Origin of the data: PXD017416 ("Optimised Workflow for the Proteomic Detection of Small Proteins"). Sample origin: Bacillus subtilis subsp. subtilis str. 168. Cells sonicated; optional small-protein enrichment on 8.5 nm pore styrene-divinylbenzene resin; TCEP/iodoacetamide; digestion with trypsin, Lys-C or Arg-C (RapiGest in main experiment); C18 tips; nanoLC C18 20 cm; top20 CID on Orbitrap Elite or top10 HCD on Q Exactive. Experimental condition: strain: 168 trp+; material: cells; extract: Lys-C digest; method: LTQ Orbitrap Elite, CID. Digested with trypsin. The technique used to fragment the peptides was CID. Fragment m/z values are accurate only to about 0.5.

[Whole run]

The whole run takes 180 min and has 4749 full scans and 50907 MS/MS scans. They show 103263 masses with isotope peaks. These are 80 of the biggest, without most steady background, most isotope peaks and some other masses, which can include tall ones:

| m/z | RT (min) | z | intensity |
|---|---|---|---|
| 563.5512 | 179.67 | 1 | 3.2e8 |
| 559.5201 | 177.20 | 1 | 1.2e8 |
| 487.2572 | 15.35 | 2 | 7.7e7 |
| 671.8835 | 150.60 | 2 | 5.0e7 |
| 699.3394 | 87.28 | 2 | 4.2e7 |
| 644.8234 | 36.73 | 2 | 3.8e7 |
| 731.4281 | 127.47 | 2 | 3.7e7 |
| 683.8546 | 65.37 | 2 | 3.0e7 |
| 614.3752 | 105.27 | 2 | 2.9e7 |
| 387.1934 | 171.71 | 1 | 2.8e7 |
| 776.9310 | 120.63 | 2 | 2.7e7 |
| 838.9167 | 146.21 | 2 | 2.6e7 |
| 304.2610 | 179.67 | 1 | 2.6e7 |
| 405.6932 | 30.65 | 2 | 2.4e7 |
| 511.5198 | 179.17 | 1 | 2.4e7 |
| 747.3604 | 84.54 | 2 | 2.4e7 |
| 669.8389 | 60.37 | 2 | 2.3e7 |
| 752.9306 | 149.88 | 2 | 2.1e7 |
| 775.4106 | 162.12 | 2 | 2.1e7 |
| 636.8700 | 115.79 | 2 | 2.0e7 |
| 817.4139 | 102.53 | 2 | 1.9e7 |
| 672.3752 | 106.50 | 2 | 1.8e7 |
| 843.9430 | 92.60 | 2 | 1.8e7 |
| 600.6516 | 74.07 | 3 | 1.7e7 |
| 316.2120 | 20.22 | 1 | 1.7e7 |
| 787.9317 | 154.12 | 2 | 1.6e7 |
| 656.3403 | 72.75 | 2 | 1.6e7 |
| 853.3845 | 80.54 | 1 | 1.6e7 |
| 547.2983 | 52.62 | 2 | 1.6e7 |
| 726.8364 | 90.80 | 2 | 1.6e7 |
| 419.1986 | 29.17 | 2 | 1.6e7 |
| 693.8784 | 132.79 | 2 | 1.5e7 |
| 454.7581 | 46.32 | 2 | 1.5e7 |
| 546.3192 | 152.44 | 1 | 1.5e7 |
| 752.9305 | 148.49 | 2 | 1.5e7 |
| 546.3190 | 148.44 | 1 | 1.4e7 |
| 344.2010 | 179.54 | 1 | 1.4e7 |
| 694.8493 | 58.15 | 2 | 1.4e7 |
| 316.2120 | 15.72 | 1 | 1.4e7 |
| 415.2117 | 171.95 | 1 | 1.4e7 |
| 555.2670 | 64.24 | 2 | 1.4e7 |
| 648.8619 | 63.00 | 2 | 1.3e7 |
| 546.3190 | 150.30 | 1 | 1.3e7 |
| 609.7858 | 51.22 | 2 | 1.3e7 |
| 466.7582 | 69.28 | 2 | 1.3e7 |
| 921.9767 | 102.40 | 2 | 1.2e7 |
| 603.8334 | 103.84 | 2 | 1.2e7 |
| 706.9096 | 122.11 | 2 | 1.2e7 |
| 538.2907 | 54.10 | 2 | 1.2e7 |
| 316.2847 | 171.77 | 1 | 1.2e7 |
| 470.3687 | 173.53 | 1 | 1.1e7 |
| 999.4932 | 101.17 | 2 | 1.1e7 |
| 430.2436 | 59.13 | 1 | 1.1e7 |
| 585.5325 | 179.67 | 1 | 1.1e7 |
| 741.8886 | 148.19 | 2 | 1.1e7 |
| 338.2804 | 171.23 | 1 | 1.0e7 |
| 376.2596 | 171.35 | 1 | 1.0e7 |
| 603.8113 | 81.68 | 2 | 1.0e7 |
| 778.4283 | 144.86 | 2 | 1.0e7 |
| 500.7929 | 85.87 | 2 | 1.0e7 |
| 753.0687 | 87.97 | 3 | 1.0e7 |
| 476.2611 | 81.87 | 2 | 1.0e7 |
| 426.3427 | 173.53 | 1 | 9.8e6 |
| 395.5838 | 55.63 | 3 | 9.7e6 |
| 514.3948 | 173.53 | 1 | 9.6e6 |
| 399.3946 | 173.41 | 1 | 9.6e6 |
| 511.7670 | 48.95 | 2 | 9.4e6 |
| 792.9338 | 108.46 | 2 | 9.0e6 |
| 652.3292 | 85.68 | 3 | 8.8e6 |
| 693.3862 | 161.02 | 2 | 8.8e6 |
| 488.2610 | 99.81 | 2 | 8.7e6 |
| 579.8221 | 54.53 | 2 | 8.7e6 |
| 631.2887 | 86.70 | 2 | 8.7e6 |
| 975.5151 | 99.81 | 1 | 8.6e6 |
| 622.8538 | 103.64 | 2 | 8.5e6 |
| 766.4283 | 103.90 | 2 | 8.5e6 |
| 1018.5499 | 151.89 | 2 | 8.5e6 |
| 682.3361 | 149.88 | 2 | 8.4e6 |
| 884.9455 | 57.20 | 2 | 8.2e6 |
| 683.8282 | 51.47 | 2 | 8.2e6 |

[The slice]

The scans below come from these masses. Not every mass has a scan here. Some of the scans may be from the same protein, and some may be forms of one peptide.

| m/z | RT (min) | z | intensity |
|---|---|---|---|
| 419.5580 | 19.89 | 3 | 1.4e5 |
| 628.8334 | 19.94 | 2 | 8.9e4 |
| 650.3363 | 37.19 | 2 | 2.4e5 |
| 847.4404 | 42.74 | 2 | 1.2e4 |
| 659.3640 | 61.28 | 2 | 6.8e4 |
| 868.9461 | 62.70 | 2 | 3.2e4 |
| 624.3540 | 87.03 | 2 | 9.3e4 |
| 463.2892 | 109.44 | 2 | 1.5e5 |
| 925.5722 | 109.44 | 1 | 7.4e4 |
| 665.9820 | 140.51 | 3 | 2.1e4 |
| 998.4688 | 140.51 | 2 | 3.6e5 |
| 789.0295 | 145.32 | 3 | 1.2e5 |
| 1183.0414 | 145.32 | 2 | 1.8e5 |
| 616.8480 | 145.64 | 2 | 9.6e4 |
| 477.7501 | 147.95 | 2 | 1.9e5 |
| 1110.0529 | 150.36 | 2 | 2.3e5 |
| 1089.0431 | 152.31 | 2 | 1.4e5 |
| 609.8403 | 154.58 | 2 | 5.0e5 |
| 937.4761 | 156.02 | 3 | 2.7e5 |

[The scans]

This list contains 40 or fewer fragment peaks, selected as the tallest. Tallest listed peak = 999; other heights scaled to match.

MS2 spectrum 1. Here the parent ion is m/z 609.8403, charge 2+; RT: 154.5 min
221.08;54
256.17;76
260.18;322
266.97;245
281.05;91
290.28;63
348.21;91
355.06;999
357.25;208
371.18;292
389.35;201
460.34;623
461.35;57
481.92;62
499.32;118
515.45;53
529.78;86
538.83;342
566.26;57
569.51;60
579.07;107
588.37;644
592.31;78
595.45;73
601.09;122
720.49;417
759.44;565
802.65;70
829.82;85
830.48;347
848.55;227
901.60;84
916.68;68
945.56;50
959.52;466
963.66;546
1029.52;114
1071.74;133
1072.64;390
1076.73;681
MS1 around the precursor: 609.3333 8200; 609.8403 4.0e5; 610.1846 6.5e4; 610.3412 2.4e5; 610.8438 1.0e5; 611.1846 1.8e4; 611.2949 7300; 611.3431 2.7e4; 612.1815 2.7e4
Annotated peaks: 260.18 y2 | 389.35 y3 | 460.34 y4 | 720.49 y6 | 848.55 y7 | 963.66 y8 | 1076.73 y9 | 538.83 y9²⁺ | 256.17 b2 | 371.18 b3 | 499.32 b4 | 759.44 b6 | 830.48 b7 | 959.52 b8 | 1072.64 b9 | 945.56 y8-H2O | 595.45 b5-NH3 | 601.09 p-H2O²⁺ | 461.35 y4 iso1
Sequence: (+43.01)-VLDQLFAELK, probable
Source protein: Carboxypeptidase 1 (ypwA, P50848)

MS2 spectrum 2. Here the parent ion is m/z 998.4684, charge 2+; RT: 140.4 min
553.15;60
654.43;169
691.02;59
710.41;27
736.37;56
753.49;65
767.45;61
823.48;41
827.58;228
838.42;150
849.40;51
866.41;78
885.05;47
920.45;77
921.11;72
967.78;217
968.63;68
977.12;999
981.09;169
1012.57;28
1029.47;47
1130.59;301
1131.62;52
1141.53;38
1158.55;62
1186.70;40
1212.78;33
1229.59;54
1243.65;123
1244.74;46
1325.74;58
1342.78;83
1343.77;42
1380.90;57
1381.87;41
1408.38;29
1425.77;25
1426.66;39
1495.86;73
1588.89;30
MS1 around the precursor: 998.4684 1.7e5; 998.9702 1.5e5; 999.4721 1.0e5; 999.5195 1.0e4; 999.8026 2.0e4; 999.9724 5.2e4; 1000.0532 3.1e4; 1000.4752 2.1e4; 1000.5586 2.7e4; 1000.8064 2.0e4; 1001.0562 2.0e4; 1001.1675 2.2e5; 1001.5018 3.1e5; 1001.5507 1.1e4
Annotated peaks: 553.15 y4 | 654.43 y5 | 767.45 y6 | 838.42 y7 | 967.78 y8 | 1130.59 y9 | 1243.65 y10 | 1380.90 y11 | 691.02 y11²⁺ | 1495.86 y12 | 827.58 y14²⁺ | 885.05 y15²⁺ | 920.45 y16²⁺ | 753.49 b7 | 866.41 b8 | 1029.47 b9 | 1158.55 b10 | 1229.59 b11 | 1342.78 b12 | 1425.77 b13-H2O | 1588.89 b14-H2O | 968.63 y8 iso1 | 1131.62 y9 iso1 | 1244.74 y10 iso1 | 1343.77 b12 iso1 | 1381.87 y11 iso1
Sequence: (+43.01)-LADSADHLYEALTYQDK, likely
Source protein: Oligopeptidase PepF (pepF, O31605), if the peptide is right

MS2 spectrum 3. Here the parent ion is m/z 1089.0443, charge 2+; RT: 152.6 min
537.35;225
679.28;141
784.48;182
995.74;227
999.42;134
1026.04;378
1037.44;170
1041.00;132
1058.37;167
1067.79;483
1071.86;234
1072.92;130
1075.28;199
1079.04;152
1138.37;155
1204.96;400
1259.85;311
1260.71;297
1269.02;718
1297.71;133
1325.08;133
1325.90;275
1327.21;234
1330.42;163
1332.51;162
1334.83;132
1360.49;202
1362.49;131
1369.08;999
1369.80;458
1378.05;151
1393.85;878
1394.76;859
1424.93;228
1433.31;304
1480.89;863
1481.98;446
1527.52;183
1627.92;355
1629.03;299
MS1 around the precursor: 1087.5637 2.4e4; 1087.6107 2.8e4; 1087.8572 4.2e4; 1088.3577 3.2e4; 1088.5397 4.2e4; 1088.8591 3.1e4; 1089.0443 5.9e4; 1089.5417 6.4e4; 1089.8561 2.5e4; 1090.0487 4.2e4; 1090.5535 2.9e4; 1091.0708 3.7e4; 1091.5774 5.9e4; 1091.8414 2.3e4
Annotated peaks: 537.35 y4 | 1393.85 y11 | 1480.89 y12 | 1627.92 y13 | 784.48 b7 | 679.28 b6-H2O | 1394.76 y11 iso1 | 1481.98 y12 iso1 | 1629.03 y13 iso1
Sequence: SDFSLFSPYLEQLIEFNK, probable
Source protein: Carboxypeptidase 1 (ypwA, P50848)

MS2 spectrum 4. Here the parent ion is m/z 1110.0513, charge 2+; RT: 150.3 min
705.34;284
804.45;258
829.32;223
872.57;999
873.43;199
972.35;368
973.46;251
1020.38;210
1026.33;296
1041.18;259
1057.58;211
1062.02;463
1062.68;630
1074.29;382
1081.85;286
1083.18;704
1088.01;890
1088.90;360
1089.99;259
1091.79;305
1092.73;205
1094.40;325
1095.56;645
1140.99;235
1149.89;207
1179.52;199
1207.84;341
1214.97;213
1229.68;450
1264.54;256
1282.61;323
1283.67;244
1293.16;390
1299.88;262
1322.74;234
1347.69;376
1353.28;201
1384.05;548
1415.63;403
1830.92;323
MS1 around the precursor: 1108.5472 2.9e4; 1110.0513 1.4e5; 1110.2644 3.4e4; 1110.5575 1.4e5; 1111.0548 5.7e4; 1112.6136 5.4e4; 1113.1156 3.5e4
Annotated peaks: 872.57 y7 | 1229.68 y10 | 1415.63 y12 | 705.34 b6 | 804.45 b7 | 1347.69 b12 | 1830.92 b16
Sequence: (+43.01)-AIFSNEVSVEDLPSLWNQK, unlikely
Source protein: Carboxypeptidase 1 (ypwA, P50848), if the peptide is right

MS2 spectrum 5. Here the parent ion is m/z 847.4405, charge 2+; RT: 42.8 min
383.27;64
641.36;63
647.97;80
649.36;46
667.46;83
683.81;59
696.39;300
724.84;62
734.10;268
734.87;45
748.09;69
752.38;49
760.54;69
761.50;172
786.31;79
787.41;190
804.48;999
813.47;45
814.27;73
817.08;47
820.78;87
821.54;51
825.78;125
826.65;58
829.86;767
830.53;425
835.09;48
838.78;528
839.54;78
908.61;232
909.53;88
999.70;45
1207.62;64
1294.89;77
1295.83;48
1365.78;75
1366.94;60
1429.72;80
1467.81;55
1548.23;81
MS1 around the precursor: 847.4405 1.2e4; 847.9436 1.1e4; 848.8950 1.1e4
Annotated peaks: 696.39 y6 | 908.61 y8 | 1207.62 y11 | 1294.89 y12 | 647.97 y12²⁺ | 1365.78 y13 | 734.10 y14²⁺ | 786.31 b8 | 667.46 b13²⁺ | 383.27 b4-NH3 | 641.36 b7-NH3 | 1429.72 b14-NH3 | 838.78 p-H2O²⁺ | 909.53 y8 iso1 | 1295.83 y12 iso1 | 1366.94 y13 iso1
Sequence: QVTASGNKPDTSFITK, possible; or QVTASGNKPDTSFLTK, possible
Leucine and isoleucine cannot be told apart here.
Source protein: Carboxypeptidase 1 (ypwA, P50848)

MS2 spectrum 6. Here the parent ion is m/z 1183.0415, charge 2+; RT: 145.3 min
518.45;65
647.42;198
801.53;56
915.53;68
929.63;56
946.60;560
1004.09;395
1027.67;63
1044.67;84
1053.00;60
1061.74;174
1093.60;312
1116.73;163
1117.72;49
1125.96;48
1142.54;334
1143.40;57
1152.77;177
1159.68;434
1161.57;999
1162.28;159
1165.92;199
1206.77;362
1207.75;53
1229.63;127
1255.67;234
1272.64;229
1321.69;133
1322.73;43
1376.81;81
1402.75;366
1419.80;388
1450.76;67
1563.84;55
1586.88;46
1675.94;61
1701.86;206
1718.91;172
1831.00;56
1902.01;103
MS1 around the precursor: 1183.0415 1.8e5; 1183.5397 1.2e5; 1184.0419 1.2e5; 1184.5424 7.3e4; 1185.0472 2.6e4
Annotated peaks: 518.45 y4 | 647.42 y5 | 946.60 y8 | 1093.60 y9 | 1206.77 y10 | 1321.69 y11 | 1450.76 y12 | 1563.84 y13 | 1004.09 y16²⁺ | 1061.74 y17²⁺ | 915.53 b7 | 1044.67 b8 | 1159.68 b9 | 1272.64 b10 | 1419.80 b11 | 1718.91 b14 | 929.63 y8-NH3 | 1027.67 b8-NH3 | 1142.54 b9-NH3 | 1255.67 b10-NH3 | 1402.75 b11-NH3 | 1586.88 b13-NH3 | 1701.86 b14-NH3 | 1831.00 b15-NH3 | 1902.01 b16-NH3 | 1143.40 b9-NH3 iso1 | 1207.75 y10 iso1 | 1322.73 y11 iso1
Sequence: (+43.01)-AEDTWRLEDIFPSDEAWNK, probable
Source protein: Oligopeptidase PepF (pepF, O31605)

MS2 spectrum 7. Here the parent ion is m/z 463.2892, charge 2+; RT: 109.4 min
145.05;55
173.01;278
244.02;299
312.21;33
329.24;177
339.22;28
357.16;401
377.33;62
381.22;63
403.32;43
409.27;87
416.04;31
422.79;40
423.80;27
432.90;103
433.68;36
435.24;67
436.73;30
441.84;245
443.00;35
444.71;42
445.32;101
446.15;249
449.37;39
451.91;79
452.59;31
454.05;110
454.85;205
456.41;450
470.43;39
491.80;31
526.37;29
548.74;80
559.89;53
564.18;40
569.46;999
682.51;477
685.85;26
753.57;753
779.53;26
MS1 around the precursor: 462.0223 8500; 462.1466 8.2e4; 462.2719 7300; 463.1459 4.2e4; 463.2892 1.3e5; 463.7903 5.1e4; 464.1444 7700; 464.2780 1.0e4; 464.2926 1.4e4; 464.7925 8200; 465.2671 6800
Annotated peaks: 456.41 y4 | 569.46 y5 | 682.51 y6 | 753.57 y7 | 377.33 y7²⁺ | 173.01 b1 | 244.02 b2 | 357.16 b3 | 470.43 b4 | 779.53 b7 | 339.22 b3-H2O | 145.05 a1 | 329.24 a3 | 454.05 p-H2O²⁺
Sequence: (+43.01)-EAIIPLVK, probable
Source protein: Carboxypeptidase 1 (ypwA, P50848)

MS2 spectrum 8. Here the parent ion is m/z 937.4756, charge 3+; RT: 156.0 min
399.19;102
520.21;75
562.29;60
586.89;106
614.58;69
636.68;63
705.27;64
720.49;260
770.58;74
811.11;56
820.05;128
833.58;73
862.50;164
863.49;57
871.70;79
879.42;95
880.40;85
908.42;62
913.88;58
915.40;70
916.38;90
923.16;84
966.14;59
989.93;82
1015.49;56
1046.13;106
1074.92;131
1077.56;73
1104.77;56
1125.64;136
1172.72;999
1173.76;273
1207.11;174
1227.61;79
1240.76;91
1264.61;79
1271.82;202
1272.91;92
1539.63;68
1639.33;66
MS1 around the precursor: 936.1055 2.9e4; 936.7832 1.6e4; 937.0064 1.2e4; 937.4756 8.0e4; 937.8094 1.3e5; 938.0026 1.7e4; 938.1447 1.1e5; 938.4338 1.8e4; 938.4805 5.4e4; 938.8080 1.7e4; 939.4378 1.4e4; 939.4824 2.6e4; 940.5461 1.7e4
Annotated peaks: 520.21 y4 | 720.49 y6 | 833.58 y7 | 1172.72 y10 | 586.89 y10²⁺ | 1271.82 y11 | 636.68 y11²⁺ | 1074.92 y20²⁺ | 1207.11 y22²⁺ | 399.19 b4 | 562.29 b5 | 862.50 b8 | 770.58 b15²⁺ | 820.05 b16²⁺ | 989.93 b19²⁺ | 1046.13 b20²⁺ | 966.14 y18-H2O²⁺ | 811.11 b16-H2O²⁺ | 863.49 b8 iso1 | 1173.76 y10 iso1 | 1272.91 y11 iso1
Sequence: (+43.01)-AGNLYTQAASATAYLVPEILSIEEDK, unlikely
Source protein: Oligopeptidase PepF (pepF, O31605), if the peptide is right

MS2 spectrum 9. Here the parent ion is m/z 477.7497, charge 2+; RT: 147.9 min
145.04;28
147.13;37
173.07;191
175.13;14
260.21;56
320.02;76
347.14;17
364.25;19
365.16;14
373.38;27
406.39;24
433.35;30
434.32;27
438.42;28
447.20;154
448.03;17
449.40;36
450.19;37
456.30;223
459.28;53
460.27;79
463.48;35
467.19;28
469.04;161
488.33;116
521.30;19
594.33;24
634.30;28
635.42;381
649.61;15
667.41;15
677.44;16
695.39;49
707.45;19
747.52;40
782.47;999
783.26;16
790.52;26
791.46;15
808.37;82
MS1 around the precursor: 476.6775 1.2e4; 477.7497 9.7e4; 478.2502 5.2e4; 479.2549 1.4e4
Annotated peaks: 147.13 y1 | 260.21 y2 | 373.38 y3 | 488.33 y4 | 635.42 y5 | 782.47 y6 | 173.07 b1 | 320.02 b2 | 467.19 b3 | 695.39 b5 | 808.37 b6 | 450.19 b3-NH3 | 790.52 b6-H2O | 145.04 a1 | 469.04 p-H2O²⁺ | 791.46 b6-H2O iso1
Sequence: (+43.01)-EFFDLLK, probable
Source protein: Carboxypeptidase 1 (ypwA, P50848)

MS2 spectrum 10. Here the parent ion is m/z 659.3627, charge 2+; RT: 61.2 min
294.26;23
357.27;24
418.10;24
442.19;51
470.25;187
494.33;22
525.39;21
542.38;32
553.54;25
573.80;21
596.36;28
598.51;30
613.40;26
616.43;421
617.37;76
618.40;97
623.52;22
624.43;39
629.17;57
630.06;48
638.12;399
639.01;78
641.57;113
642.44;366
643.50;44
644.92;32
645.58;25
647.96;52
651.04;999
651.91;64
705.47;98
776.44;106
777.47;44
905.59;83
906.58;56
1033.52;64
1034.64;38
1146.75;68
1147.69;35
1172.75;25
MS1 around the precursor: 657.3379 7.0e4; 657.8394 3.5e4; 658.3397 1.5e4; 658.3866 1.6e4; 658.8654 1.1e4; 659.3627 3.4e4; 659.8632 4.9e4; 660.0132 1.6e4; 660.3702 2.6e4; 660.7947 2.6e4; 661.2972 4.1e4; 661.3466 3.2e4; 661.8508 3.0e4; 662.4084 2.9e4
Annotated peaks: 294.26 y2 | 618.40 y5 | 705.47 y6 | 776.44 y7 | 905.59 y8 | 1033.52 y9 | 1146.75 y10 | 542.38 b4 | 613.40 b5 | 525.39 b4-NH3 | 596.36 b5-NH3 | 777.47 y7 iso1 | 906.58 y8 iso1 | 1034.64 y9 iso1 | 1147.69 y10 iso1
Sequence: (+43.01)-KIQEASPVQFK, likely; or K(+43.01)IQEASPVQFK, unlikely
Same sequence; the site is what is uncertain.
Source protein: Carboxypeptidase 1 (ypwA, P50848)

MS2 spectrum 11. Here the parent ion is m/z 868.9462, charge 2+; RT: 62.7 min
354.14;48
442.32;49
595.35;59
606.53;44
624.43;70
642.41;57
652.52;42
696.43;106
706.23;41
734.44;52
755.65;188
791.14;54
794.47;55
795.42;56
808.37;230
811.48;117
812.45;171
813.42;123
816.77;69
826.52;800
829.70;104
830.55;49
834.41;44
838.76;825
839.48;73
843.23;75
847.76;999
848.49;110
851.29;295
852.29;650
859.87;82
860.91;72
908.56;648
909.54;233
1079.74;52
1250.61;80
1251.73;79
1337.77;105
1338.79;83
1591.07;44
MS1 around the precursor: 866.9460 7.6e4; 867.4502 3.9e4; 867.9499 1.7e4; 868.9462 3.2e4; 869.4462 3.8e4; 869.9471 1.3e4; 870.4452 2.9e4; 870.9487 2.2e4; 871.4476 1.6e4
Annotated peaks: 595.35 y5 | 696.43 y6 | 811.48 y7 | 908.56 y8 | 1079.74 y9 | 1250.61 y11 | 1337.77 y12 | 755.65 y14²⁺ | 794.47 y7-NH3 | 812.45 b8-NH3 | 859.87 p-H2O²⁺ | 1251.73 y11 iso1 | 1338.79 y12 iso1
Sequence: QVTASGNK(+43.01)PDTSFITK, possible; or QVTASGNK(+43.01)PDTSFLTK, possible
Leucine and isoleucine cannot be told apart here.
Source protein: Carboxypeptidase 1 (ypwA, P50848)

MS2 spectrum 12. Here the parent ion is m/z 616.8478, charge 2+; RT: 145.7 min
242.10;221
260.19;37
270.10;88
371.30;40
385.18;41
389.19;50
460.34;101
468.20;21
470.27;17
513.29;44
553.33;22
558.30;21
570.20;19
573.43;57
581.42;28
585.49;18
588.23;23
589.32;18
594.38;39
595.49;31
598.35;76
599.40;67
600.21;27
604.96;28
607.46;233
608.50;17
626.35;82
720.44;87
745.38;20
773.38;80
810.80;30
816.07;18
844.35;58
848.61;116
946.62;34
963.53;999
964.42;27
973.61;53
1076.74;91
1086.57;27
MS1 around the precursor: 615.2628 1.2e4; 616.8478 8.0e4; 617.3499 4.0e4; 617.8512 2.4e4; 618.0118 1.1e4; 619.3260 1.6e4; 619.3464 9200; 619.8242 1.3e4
Relative to scan 1, the neutral mass is about 14.02 Da heavier. Recurring here: that scan's y2, y3, y4, y6, y7, y8 and y9. Moved by the same mass: scan 1's b2 to 270.10, b3 to 385.18, b4 to 513.29, b6 to 773.38, b7 to 844.35.
Annotated peaks: 260.19 y2 | 389.19 y3 | 460.34 y4 | 607.46 y5 | 720.44 y6 | 848.61 y7 | 963.53 y8 | 1076.74 y9 | 270.10 b2 | 385.18 b3 | 513.29 b4 | 626.35 b5 | 773.38 b6 | 844.35 b7 | 973.61 b8 | 1086.57 b9 | 371.30 y3-H2O | 598.35 a5 | 745.38 a6 | 242.10 a2 or y2-H2O | 964.42 y8 iso1
Sequence: (+57.02)-VLDQLFAELK, probable
Source protein: Carboxypeptidase 1 (ypwA, P50848)

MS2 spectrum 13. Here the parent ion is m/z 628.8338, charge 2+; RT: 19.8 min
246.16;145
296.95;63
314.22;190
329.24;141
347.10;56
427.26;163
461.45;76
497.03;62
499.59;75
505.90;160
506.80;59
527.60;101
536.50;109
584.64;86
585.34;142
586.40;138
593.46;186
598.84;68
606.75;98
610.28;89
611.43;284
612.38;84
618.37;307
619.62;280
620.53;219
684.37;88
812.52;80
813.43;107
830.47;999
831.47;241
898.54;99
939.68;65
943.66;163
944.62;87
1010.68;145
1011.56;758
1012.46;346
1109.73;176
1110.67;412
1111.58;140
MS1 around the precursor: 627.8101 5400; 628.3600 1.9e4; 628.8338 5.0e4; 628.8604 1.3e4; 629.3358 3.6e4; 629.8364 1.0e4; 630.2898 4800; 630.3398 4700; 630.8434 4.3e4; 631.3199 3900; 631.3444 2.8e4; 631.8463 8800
Annotated peaks: 246.16 y2 | 618.37 y5 | 830.47 y7 | 943.66 y8 | 536.50 y9²⁺ | 593.46 y10²⁺ | 314.22 b3 | 427.26 b4 | 1011.56 b9 | 1110.67 b10 | 812.52 y7-H2O | 813.43 y7-NH3 | 831.47 y7 iso1 | 944.62 y8 iso1 | 1012.46 b9 iso1 | 1111.58 b10 iso1
Sequence: ANQLPDRSEVK, confident
Source protein: Oligopeptidase PepF (pepF, O31605)

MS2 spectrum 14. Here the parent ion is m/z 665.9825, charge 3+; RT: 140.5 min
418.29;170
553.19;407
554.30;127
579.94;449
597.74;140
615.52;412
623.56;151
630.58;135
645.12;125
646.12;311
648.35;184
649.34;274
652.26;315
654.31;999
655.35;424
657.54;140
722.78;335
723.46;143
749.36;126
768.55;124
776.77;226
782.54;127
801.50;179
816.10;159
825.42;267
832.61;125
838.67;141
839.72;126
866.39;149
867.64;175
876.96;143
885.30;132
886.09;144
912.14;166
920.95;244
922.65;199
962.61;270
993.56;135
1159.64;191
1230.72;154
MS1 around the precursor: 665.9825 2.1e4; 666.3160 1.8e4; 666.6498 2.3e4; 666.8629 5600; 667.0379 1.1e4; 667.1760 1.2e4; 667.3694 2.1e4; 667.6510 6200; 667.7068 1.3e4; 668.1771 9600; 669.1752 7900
Annotated peaks: 553.19 y4 | 654.31 y5 | 838.67 y7 | 885.30 y15²⁺ | 866.39 b8 | 579.94 b10²⁺ | 615.52 b11²⁺ | 722.78 b13²⁺ | 749.36 y6-H2O | 554.30 y4 iso1 | 655.35 y5 iso1
Sequence: (+43.01)-LADSADHLYEALTYQDK, unlikely
Source protein: Oligopeptidase PepF (pepF, O31605), if the peptide is right

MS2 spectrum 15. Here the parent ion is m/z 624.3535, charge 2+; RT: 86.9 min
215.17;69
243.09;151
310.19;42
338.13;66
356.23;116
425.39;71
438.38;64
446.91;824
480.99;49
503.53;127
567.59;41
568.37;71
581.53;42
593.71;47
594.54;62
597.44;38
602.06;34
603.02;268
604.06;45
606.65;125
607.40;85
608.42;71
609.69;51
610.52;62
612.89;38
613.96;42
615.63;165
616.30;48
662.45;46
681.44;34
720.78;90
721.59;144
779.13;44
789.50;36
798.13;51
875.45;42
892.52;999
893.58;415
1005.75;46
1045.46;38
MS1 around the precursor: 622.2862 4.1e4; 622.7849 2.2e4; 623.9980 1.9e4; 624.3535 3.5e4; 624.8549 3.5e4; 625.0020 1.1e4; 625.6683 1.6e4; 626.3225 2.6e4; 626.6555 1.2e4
Annotated peaks: 310.19 y2 | 568.37 y4 | 681.44 y5 | 892.52 y7 | 446.91 y7²⁺ | 503.53 y8²⁺ | 243.09 b2 | 356.23 b3 | 875.45 y7-NH3 | 338.13 b3-H2O | 662.45 b6-H2O | 215.17 a2 | 425.39 a4 | 615.63 p-H2O²⁺ | 893.58 y7 iso1
Sequence: ELIPNLSK(+43.01)YK, probable
Source protein: Oligopeptidase PepF (pepF, O31605)

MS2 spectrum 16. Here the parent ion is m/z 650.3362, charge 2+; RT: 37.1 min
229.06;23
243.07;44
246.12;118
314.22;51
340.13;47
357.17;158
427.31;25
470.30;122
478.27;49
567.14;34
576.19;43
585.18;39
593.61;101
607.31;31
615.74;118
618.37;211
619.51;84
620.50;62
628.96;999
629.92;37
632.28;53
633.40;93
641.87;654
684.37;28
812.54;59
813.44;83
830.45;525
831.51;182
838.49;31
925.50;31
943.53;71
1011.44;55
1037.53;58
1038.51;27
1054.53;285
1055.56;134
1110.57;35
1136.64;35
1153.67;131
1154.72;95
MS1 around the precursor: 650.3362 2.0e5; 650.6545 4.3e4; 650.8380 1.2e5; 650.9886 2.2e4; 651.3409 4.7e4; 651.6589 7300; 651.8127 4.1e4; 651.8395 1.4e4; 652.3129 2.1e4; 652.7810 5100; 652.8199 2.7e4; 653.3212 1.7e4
Against scan 13, this peptide measures about 43.00 Da heavier. Shared peaks include scan 13's y2, y5, y7, y8 and y10²⁺. Moved by the same mass: scan 13's b3 to 357.17, b4 to 470.30, b9 to 1054.53, b10 to 1153.67.
Annotated peaks: 246.12 y2 | 618.37 y5 | 830.45 y7 | 943.53 y8 | 593.61 y10²⁺ | 229.06 b2 | 357.17 b3 | 470.30 b4 | 838.49 b7 | 1054.53 b9 | 1153.67 b10 | 812.54 y7-H2O | 813.44 y7-NH3 | 340.13 b3-NH3 | 1037.53 b9-NH3 | 1136.64 b10-NH3 | 619.51 y5 iso1 | 831.51 y7 iso1 | 1038.51 b9-NH3 iso1 | 1055.56 b9 iso1 | 1154.72 b10 iso1
Sequence: (+43.01)-ANQLPDRSEVK, probable
Source protein: Oligopeptidase PepF (pepF, O31605)

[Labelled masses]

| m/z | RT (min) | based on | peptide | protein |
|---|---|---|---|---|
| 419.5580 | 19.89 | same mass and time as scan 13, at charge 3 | ANQLPDRSEVK | pepF |
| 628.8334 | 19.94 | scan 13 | ANQLPDRSEVK | pepF |
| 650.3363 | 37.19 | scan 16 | (+43.01)-ANQLPDRSEVK | pepF |
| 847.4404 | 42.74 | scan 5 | QVTASGNKPDTSFITK (I or L uncertain) | ypwA |
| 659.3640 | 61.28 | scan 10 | (+43.01)-KIQEASPVQFK (site uncertain) | ypwA |
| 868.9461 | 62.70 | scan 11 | QVTASGNK(+43.01)PDTSFITK (I or L uncertain) | ypwA |
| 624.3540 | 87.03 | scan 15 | ELIPNLSK(+43.01)YK | pepF |
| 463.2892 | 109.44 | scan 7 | (+43.01)-EAIIPLVK | ypwA |
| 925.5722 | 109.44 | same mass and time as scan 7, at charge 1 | (+43.01)-EAIIPLVK | ypwA |
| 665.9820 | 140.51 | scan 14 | (+43.01)-LADSADHLYEALTYQDK (only a guess) | pepF, if the peptide is right |
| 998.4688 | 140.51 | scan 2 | (+43.01)-LADSADHLYEALTYQDK (uncertain) | pepF, if the peptide is right |
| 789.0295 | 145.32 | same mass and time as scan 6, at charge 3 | (+43.01)-AEDTWRLEDIFPSDEAWNK | pepF |
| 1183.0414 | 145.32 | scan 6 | (+43.01)-AEDTWRLEDIFPSDEAWNK | pepF |
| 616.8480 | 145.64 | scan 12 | (+57.02)-VLDQLFAELK | ypwA |
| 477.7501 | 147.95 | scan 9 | (+43.01)-EFFDLLK | ypwA |
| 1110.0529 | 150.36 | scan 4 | (+43.01)-AIFSNEVSVEDLPSLWNQK (only a guess) | ypwA, if the peptide is right |
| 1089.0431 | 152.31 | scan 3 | SDFSLFSPYLEQLIEFNK | ypwA |
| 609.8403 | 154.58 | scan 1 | (+43.01)-VLDQLFAELK | ypwA |
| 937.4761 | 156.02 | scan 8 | (+43.01)-AGNLYTQAASATAYLVPEILSIEEDK (only a guess) | pepF, if the peptide is right |

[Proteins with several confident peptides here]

- Scans 1, 3, 5, 7, 9, 10, 11 and 12: 6 peptides of Carboxypeptidase 1 (ypwA, P50848). These scans cover residues 9-15, 124-141, 169-202 and 318-328 of its 501 residues. Scan 4 may belong here too.
- Scans 6, 13, 15 and 16: 3 peptides of Oligopeptidase PepF (pepF, O31605). These scans cover residues 68-97 and 104-113 of its 670 residues. Scans 2, 8 and 14 may belong here too.